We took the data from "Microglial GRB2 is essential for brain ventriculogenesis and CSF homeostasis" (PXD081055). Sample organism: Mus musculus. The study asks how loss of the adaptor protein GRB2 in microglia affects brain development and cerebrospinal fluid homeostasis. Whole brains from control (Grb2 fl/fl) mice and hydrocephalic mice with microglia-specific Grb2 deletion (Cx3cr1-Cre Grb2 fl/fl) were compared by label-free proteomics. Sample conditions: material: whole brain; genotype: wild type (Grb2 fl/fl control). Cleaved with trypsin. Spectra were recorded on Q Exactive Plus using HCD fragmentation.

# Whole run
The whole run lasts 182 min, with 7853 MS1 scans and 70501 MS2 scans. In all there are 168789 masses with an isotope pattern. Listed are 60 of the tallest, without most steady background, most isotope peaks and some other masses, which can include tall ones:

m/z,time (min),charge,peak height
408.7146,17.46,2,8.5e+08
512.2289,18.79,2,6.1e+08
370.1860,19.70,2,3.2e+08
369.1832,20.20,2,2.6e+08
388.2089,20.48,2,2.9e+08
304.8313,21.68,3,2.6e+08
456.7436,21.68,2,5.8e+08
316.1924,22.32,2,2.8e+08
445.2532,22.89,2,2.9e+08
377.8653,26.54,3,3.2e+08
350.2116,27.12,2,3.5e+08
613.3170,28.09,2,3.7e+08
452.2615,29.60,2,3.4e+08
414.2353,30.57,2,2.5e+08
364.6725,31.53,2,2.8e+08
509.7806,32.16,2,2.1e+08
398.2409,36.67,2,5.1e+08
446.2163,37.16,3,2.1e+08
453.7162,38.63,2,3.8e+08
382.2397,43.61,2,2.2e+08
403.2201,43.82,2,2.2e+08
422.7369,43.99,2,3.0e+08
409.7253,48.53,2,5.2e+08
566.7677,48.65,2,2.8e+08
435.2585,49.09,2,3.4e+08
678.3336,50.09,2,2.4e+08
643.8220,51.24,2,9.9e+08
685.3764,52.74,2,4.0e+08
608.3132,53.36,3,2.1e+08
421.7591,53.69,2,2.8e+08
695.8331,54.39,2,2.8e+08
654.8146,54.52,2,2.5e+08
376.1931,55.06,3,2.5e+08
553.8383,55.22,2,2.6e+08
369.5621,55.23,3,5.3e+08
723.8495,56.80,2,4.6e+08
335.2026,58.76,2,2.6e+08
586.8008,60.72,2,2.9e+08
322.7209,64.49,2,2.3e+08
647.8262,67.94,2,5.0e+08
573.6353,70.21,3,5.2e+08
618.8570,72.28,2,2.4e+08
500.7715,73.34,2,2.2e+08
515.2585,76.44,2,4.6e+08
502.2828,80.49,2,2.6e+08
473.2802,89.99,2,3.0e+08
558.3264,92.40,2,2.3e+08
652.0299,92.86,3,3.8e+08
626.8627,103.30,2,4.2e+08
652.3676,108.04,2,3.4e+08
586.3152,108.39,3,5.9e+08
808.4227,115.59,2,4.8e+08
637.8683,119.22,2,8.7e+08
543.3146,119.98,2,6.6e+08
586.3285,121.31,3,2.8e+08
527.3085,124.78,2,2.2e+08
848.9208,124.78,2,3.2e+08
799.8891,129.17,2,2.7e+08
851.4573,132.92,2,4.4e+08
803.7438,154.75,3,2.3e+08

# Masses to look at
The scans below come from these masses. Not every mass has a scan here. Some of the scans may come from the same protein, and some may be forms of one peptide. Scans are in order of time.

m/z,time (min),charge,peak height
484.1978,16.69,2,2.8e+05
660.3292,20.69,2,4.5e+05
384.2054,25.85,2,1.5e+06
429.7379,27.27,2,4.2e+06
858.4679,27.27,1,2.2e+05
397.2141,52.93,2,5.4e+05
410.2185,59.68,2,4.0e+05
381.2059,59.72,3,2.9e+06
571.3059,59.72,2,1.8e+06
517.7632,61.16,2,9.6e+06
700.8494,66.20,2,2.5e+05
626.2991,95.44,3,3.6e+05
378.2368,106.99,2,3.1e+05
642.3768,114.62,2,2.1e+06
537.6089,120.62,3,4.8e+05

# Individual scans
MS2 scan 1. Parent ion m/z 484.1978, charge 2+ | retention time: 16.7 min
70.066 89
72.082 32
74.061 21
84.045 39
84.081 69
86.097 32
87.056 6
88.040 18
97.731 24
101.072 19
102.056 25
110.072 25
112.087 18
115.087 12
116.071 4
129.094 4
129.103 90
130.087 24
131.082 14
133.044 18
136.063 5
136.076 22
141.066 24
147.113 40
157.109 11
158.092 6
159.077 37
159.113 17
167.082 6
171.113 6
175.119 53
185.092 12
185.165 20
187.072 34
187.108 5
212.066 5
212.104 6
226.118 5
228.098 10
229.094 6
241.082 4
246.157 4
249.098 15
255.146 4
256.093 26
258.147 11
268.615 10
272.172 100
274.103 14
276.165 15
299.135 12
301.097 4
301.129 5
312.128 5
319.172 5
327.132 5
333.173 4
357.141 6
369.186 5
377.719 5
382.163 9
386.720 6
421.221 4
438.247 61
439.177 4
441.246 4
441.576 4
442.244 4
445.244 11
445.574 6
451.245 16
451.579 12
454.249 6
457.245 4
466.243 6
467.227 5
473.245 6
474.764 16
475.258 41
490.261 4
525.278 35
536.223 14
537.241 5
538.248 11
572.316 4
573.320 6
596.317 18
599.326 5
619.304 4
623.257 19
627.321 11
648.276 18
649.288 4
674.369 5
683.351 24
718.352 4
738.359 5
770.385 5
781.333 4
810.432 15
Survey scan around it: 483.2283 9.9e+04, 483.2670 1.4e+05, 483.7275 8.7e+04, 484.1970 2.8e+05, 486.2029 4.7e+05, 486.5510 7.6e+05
Peptide matches:
1. ADSASPS(ph)PR | very high
Fragment annotation: 70.066 Imm-P, 88.040 Imm-D, 112.087 Imm-R-NH3, 157.109 y1-H2O, 158.092 y1-NH3, 159.077 a2, 175.119 y1, 187.072 b2, 255.146 y2-NH3, 256.093 b3-H2O, 268.615 y4++, 272.172 y2, 274.103 b3, 312.128 y5++, 327.132 b4-H2O, 382.163 y7-H2O++, 438.247 y4-H3PO4, 525.278 y5-H3PO4, 536.223 y4, 596.317 y6-H3PO4, 623.257 y5, 683.351 y7-H3PO4

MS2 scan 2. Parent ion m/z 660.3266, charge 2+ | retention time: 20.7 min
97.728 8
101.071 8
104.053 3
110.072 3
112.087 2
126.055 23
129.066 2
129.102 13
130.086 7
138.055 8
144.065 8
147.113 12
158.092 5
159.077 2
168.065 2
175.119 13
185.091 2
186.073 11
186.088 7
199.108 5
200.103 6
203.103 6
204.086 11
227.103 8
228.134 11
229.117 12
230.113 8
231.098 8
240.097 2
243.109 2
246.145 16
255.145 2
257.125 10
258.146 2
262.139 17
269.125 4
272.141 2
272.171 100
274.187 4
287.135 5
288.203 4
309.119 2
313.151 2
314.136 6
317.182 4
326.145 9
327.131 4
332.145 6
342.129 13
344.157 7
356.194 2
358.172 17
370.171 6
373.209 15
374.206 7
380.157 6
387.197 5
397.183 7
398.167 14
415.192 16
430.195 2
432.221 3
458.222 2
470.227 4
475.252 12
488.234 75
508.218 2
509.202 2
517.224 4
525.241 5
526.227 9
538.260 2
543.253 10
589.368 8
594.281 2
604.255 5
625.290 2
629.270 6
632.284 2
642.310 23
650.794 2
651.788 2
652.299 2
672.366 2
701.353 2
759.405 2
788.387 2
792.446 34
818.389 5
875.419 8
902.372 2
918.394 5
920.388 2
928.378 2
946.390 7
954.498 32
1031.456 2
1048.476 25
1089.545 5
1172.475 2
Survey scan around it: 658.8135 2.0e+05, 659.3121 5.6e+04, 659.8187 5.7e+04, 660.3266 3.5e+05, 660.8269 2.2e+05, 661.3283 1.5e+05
Peptide matches:
1. TETLSSGKEDPR | very high
Fragment annotation: 112.087 Imm-R-NH3, 158.092 y1-NH3, 175.119 y1, 203.103 a2, 231.098 b2, 255.145 y2-NH3, 272.171 y2, 314.136 b3-H2O, 332.145 b3, 342.129 internal-EDP, 370.171 y3-NH3, 387.197 y3, 430.195 internal-GKED, 458.222 b9-H2O++, 701.353 y6, 788.387 y7, 875.419 y8, 1031.456 b10-NH3, 1048.476 b10, 1089.545 y10

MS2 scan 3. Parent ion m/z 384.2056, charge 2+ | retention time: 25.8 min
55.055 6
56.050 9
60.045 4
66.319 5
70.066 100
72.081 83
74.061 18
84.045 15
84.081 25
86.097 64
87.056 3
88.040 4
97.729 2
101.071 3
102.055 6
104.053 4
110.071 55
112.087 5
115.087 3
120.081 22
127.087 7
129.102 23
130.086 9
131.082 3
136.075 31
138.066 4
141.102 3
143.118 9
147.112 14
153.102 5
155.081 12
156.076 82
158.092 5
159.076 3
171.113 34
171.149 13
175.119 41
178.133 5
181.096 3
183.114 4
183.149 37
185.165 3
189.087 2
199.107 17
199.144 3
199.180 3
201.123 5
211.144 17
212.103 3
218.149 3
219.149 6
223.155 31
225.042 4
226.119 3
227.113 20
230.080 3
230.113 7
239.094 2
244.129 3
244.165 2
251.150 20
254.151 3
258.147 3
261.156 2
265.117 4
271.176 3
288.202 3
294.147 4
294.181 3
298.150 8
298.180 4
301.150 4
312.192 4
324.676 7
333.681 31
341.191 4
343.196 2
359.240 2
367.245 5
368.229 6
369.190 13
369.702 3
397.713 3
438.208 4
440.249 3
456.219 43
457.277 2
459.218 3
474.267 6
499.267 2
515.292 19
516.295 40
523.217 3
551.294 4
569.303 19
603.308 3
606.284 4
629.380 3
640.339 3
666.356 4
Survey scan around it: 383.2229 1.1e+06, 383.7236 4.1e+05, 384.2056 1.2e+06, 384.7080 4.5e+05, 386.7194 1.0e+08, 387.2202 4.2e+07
Peptide matches:
1. TPLSAAAH | very high
Fragment annotation: 60.045 Imm-S, 70.066 Imm-P, 74.061 a1, 86.097 Imm-L/I, 110.071 Imm-H, 131.082 internal-SA-CO, 138.066 y1-H2O, 156.076 y1, 159.076 internal-SA, 171.113 a2, 181.096 b2-H2O, 183.114 internal-LS-H2O, 183.149 internal-PL-CO, 199.107 b2, 201.123 internal-LS, 211.144 internal-PL, 212.103 internal-SAA-H2O, 227.113 y2, 230.113 internal-SAA, 294.181 b3-H2O, 298.150 y3, 301.150 internal-SAAA, 312.192 b3, 324.676 y7-H2O++, 333.681 y7++, 343.196 internal-LSAA, 369.190 y4, 438.208 y5-H2O, 440.249 internal-PLSAA, 456.219 y5, 551.294 y6-H2O, 569.303 y6, 666.356 y7

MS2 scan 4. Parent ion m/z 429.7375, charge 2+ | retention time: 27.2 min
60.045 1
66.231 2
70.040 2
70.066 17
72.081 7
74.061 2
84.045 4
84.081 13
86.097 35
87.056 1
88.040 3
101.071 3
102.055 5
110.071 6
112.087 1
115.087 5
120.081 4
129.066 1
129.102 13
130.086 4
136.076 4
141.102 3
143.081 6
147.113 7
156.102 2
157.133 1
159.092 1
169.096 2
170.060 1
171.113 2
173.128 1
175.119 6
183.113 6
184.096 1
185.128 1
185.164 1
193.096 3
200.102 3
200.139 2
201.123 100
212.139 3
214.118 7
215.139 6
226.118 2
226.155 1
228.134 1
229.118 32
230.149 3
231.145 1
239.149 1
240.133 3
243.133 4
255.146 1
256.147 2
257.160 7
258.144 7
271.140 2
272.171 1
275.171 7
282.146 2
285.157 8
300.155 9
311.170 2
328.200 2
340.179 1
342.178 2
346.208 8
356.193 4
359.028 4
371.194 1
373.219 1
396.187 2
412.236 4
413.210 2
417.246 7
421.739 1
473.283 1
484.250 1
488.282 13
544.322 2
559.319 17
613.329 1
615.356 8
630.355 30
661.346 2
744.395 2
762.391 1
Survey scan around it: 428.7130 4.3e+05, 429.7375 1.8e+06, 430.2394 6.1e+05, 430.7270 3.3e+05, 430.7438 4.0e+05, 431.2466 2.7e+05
Peptide matches:
1. DLAAAAAQK | very high
Fragment annotation: 84.045 Imm-Q-NH3, 84.081 Imm-K-NH3, 86.097 Imm-L/I, 88.040 a1, 101.071 Imm-Q, 115.087 internal-AA-CO, 129.102 y1-H2O, 130.086 y1-NH3, 143.081 internal-AA, 147.113 y1, 157.133 internal-LA-CO, 185.128 internal-LA, 200.102 internal-AQ, 201.123 a2, 214.118 internal-AAA, 229.118 b2, 257.160 y2-H2O, 258.144 y2-NH3, 271.140 internal-AAQ, 275.171 y2, 282.146 b3-H2O, 285.157 internal-AAAA, 300.155 b3, 328.200 y3-H2O, 342.178 internal-AAAQ, 346.208 y3, 371.194 b4, 417.246 y4, 488.282 y5, 559.319 y6, 613.329 y7-NH3, 630.355 y7

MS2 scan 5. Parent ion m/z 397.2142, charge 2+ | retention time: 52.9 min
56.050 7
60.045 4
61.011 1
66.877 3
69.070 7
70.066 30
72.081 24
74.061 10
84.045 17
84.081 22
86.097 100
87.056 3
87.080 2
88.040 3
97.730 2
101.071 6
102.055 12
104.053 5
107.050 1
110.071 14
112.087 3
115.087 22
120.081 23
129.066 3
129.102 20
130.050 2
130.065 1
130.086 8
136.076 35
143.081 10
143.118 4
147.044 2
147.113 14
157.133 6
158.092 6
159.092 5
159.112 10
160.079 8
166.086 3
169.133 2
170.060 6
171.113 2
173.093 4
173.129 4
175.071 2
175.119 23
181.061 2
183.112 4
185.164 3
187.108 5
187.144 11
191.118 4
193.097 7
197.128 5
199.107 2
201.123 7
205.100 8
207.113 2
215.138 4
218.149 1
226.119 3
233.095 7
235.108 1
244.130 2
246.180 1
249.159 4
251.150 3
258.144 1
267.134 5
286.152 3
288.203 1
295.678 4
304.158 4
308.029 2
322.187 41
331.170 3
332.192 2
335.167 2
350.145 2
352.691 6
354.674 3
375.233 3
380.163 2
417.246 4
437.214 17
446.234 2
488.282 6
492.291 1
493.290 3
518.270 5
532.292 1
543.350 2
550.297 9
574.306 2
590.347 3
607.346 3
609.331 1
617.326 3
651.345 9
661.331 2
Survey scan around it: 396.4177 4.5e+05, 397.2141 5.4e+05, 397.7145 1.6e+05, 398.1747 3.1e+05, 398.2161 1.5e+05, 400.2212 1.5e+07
Peptide matches:
1. AATLDFR | very high
Fragment annotation: 74.061 Imm-T, 86.097 Imm-L/I, 88.040 Imm-D, 112.087 Imm-R-NH3, 115.087 a2, 120.081 Imm-F, 143.081 b2, 158.092 y1-NH3, 175.119 y1, 226.119 b3-H2O, 244.130 b3, 322.187 y2, 352.691 y6-H2O++, 437.214 y3, 532.292 y4-H2O, 550.297 y4, 651.345 y5

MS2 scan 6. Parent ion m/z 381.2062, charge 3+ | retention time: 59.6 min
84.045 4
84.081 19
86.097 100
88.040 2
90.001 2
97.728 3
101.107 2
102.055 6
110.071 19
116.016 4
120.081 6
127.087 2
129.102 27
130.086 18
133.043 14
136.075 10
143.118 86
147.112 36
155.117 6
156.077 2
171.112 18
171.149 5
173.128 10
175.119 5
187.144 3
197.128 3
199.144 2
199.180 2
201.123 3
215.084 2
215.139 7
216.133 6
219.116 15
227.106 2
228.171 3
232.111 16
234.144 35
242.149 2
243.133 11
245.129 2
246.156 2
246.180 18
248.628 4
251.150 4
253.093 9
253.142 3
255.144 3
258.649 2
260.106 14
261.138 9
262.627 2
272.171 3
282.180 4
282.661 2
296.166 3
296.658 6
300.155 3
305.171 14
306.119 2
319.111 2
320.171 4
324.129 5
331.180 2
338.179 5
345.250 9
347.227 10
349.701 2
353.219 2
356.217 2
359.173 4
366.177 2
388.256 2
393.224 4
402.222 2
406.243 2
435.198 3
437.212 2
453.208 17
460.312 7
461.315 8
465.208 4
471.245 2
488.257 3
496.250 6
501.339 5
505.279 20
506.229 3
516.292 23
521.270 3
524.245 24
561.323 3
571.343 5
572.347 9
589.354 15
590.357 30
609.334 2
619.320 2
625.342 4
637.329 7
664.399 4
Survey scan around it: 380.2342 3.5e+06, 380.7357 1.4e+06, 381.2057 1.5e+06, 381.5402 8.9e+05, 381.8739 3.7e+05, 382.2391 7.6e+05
Peptide matches:
1. SLHDALC(cam)VVK | very high
Fragment annotation: 84.081 Imm-K-NH3, 86.097 Imm-L/I, 88.040 Imm-D, 101.107 Imm-K, 110.071 Imm-H, 129.102 y1-H2O, 130.086 y1-NH3, 133.043 Imm-C(cam), 147.112 y1, 173.128 y3++, 201.123 b2, 227.106 b4++, 228.171 y2-H2O, 246.180 y2, 253.142 y4++, 262.627 b5++, 300.155 internal-DAL, 320.171 b3-H2O, 324.129 internal-HDA, 338.179 b3, 345.250 y3, 359.173 internal-C(cam)VV, 366.177 internal-LHD, 435.198 b4-H2O, 437.212 internal-LHDA, 453.208 b4, 471.245 y8++, 488.257 y4-NH3, 496.250 a5, 505.279 y4, 506.229 b5-H2O, 524.245 b5, 609.334 a6, 619.320 b6-H2O, 637.329 b6

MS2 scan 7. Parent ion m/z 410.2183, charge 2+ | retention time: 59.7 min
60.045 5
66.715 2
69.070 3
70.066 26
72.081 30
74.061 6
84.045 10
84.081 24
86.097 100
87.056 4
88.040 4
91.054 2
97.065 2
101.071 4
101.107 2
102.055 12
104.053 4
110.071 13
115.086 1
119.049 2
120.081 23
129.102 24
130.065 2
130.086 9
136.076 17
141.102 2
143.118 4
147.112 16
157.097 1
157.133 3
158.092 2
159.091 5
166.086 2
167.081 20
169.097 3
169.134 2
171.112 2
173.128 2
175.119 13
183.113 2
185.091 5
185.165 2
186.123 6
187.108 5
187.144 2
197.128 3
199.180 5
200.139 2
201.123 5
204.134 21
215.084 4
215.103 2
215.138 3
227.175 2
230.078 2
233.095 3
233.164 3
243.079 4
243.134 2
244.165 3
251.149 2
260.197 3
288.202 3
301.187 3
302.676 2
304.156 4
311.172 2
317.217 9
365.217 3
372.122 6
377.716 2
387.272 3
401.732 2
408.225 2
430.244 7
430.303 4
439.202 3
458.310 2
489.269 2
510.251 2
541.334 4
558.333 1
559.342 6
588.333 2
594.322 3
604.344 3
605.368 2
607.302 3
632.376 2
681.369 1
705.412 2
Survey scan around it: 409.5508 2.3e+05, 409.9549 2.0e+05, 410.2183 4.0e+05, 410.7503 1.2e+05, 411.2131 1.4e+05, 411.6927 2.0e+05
Peptide matches:
1. EMELLGK | very high
Fragment annotation: 84.045 Imm-E-H2O, 84.081 Imm-K-NH3, 86.097 Imm-L/I, 101.107 Imm-K, 102.055 a1, 104.053 Imm-M, 129.102 y1-H2O, 130.086 y1-NH3, 147.112 y1, 186.123 y2-H2O, 187.108 y2-NH3, 204.134 y2, 233.095 a2, 243.079 b2-H2O, 317.217 y3, 372.122 b3-H2O, 430.303 y4, 541.334 y5-H2O, 559.342 y5

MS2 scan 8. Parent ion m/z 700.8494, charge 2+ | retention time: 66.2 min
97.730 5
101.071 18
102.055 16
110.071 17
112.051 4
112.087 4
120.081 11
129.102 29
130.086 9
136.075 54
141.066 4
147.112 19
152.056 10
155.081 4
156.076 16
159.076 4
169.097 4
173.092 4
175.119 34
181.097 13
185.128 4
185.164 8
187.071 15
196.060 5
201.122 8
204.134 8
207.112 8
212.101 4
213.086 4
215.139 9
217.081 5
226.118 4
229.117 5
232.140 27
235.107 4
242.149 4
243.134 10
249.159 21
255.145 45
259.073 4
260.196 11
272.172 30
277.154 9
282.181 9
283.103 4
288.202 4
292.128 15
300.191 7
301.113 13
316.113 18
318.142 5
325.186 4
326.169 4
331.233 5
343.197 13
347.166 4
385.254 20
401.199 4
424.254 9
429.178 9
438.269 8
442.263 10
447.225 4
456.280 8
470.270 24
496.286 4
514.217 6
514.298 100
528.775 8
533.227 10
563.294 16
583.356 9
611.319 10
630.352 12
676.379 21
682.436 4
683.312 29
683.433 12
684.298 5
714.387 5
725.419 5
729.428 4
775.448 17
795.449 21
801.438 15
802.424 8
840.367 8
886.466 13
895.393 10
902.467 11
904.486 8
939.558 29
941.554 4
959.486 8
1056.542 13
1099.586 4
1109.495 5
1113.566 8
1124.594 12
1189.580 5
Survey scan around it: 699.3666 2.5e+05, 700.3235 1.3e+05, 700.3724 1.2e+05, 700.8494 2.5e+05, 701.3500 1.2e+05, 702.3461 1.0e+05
Peptide matches:
1. ASEGPGTSMLPTPR | high
Fragment annotation: 102.055 Imm-E, 112.087 Imm-R-NH3, 141.066 b2-H2O, 159.076 b2, 175.119 y1, 255.145 y2-NH3, 272.172 y2, 470.270 y4, 528.775 y10++, 583.356 y5, 714.387 y6, 801.438 y7, 902.467 y8, 959.486 y9, 1056.542 y10, 1113.566 y11
Probable co-eluting peptide: DGQC(cam)PLVVEQVR [z=2] - 301.113 b3, 630.352 y5, 939.558 y8, 1099.586 y9

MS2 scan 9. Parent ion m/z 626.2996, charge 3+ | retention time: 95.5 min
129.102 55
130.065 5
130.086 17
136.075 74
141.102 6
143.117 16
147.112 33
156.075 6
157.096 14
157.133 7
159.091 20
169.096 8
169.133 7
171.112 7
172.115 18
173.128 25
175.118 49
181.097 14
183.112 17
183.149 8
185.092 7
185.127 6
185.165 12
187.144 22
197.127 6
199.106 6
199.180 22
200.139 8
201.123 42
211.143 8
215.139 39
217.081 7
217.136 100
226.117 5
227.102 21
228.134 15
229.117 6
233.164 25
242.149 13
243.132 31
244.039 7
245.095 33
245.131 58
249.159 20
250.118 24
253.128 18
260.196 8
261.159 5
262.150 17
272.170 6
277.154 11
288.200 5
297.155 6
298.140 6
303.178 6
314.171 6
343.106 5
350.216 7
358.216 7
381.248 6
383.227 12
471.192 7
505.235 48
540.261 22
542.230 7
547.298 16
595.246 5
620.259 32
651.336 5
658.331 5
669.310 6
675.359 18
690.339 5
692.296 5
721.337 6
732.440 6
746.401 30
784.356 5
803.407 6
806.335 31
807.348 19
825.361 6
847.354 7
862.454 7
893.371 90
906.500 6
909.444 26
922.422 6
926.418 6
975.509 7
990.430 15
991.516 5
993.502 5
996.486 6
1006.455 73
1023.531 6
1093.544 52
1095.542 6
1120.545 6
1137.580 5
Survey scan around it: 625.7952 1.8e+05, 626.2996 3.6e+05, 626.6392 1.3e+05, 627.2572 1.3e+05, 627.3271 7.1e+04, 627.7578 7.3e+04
Peptide matches:
1. LEAPEPM(ox)PSYAQMLQR | very high
Fragment annotation: 136.075 Imm-Y, 175.118 y1, 215.139 a2, 243.132 b2, 298.140 internal-EAP, 303.178 y2, 314.171 b3, 471.192 internal-PEPM(ox), 540.261 b5, 547.298 y4, 658.331 y5-NH3, 669.310 y11++, 675.359 y5, 746.401 y6, 784.356 b7, 909.444 y7, 996.486 y8, 1093.544 y9

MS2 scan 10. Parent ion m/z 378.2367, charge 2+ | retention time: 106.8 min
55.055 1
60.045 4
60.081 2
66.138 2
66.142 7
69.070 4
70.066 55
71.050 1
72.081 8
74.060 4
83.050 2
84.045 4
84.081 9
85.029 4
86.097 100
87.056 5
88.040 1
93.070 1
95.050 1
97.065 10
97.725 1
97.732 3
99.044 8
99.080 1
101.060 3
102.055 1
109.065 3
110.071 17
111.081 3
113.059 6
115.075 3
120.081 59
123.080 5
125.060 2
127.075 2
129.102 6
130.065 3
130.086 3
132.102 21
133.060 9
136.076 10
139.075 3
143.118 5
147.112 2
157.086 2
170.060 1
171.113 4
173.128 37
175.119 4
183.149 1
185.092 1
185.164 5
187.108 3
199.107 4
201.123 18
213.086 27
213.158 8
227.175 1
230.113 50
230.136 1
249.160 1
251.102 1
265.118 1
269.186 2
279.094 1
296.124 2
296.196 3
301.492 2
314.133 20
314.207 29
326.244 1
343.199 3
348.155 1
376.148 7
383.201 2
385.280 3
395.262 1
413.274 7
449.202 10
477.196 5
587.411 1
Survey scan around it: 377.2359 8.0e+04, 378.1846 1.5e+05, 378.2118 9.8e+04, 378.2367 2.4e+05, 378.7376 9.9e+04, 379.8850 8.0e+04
Peptide matches:
1. SLLVIPN | high
Fragment annotation: 60.045 a1, 70.066 Imm-P, 72.081 Imm-V, 86.097 Imm-L/I, 87.056 Imm-N, 133.060 y1, 173.128 a2, 185.164 internal-LV-CO, 201.123 b2, 213.086 y2-NH3, 213.158 internal-LV, 227.175 internal-LL, 230.113 y2, 296.196 b3-H2O, 314.207 b3, 326.244 internal-LLV, 343.199 y3, 385.280 a4, 395.262 b4-H2O, 413.274 b4

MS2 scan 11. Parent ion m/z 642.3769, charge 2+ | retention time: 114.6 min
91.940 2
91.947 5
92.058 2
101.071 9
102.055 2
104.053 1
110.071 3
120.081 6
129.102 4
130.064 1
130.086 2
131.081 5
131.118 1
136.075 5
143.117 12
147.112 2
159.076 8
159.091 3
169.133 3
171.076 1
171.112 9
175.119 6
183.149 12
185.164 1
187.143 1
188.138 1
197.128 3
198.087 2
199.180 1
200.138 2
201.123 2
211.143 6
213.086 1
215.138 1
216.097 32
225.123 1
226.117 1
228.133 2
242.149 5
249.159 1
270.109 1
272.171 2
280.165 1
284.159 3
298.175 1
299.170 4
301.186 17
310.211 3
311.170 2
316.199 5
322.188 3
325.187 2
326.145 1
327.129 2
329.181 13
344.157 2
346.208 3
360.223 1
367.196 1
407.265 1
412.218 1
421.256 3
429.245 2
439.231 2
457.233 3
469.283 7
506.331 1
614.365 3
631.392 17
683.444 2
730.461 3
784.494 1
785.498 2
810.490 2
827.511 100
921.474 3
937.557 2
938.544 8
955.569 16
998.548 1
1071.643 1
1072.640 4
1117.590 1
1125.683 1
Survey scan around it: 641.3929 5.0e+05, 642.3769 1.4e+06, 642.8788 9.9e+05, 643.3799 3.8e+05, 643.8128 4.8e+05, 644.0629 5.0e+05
Peptide matches:
1. SAGLQPVPIVFR | very high
Fragment annotation: 101.071 Imm-Q, 120.081 Imm-F, 131.081 a2, 143.117 internal-GL-CO, 159.076 b2, 169.133 internal-PV-CO, 171.112 internal-GL, 175.119 y1, 183.149 internal-PI-CO, 197.128 internal-PV, 198.087 b3-H2O, 211.143 internal-PI, 216.097 b3, 226.117 internal-QP, 242.149 internal-LQ, 299.170 internal-GLQ, 301.186 a4, 310.211 internal-VPI, 311.170 b4-H2O, 322.188 y2, 325.187 internal-QPV, 329.181 b4, 407.265 internal-PVPI, 421.256 y3, 439.231 b5-H2O, 506.331 internal-PVPIV, 614.365 y5-NH3, 631.392 y5, 730.461 y6, 810.490 y7-NH3, 827.511 y7, 938.544 y8-NH3, 955.569 y8, 1125.683 y10

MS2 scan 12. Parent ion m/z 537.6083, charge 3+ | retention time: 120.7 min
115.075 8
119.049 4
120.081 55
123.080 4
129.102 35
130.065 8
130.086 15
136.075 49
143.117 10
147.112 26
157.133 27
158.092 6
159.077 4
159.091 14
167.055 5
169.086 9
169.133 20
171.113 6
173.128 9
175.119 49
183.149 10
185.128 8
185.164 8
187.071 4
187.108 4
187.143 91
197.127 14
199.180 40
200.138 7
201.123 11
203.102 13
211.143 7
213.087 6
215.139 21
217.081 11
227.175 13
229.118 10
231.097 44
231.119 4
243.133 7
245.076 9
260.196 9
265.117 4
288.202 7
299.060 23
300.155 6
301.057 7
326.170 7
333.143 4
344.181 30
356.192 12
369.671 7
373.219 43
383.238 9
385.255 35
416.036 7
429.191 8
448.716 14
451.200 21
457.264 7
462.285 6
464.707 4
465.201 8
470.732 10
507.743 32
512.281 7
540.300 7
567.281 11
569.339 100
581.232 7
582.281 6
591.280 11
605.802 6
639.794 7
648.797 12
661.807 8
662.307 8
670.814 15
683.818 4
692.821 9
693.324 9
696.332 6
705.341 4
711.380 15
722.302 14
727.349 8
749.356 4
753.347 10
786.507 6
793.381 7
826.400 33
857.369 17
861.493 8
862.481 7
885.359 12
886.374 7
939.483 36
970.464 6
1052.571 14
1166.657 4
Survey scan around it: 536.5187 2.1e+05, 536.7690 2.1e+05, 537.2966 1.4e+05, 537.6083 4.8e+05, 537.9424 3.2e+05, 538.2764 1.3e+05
Peptide matches:
1. LLDAVDTYIPVPTR and a calcium ion in place of two protons (+37.947 Da), position not fixed by the fragments | low
Fragment annotation: 136.075 Imm-Y, 158.092 y1-NH3, 175.119 y1, 199.180 a2, 227.175 b2, 356.192 y3-NH3, 373.219 y3, 569.339 y5, 683.818 y12-H2O++, 692.821 y12++, 693.324 y12++ iso1

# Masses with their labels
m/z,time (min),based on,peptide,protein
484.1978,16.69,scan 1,ADSASPS(ph)PR,Gprin1
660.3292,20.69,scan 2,TETLSSGKEDPR,Gprin1
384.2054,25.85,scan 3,TPLSAAAH,Dync1i1 (or a close relative)
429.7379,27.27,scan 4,DLAAAAAQK,Gprin1
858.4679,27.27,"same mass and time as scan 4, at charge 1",DLAAAAAQK,Gprin1
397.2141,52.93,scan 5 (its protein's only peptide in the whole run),AATLDFR,Fcsk (rests on one peptide)
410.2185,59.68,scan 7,EMELLGK,Atg16l1
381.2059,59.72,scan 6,SLHDALC(cam)VVK,Tcp1
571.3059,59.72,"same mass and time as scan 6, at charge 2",SLHDALC(cam)VVK,Tcp1
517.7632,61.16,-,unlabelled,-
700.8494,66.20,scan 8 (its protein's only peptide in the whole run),ASEGPGTSMLPTPR,Magee1 (rests on one peptide)
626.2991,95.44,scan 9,LEAPEPM(ox)PSYAQMLQR,Cers1
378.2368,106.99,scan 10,SLLVIPN,Tcp1
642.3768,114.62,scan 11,SAGLQPVPIVFR,Pdhb
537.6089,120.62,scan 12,"LLDAVDTYIPVPTR plus a calcium ion in place of two protons (+37.947 Da), site not determined (only a guess)","Tufm, if the peptide is right"

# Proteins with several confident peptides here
- Scans 1, 2 and 4: 3 peptides of G protein-regulated inducer of neurite outgrowth 1 (Gprin1, Q3UNH4). These scans cover residues 389-400, 616-624 and 682-690 of its 932 residues.
- Scans 6 and 10: 2 peptides of T-complex protein 1 subunit alpha (Tcp1, P11983). These scans cover residues 391-400 and 444-450 of its 556 residues.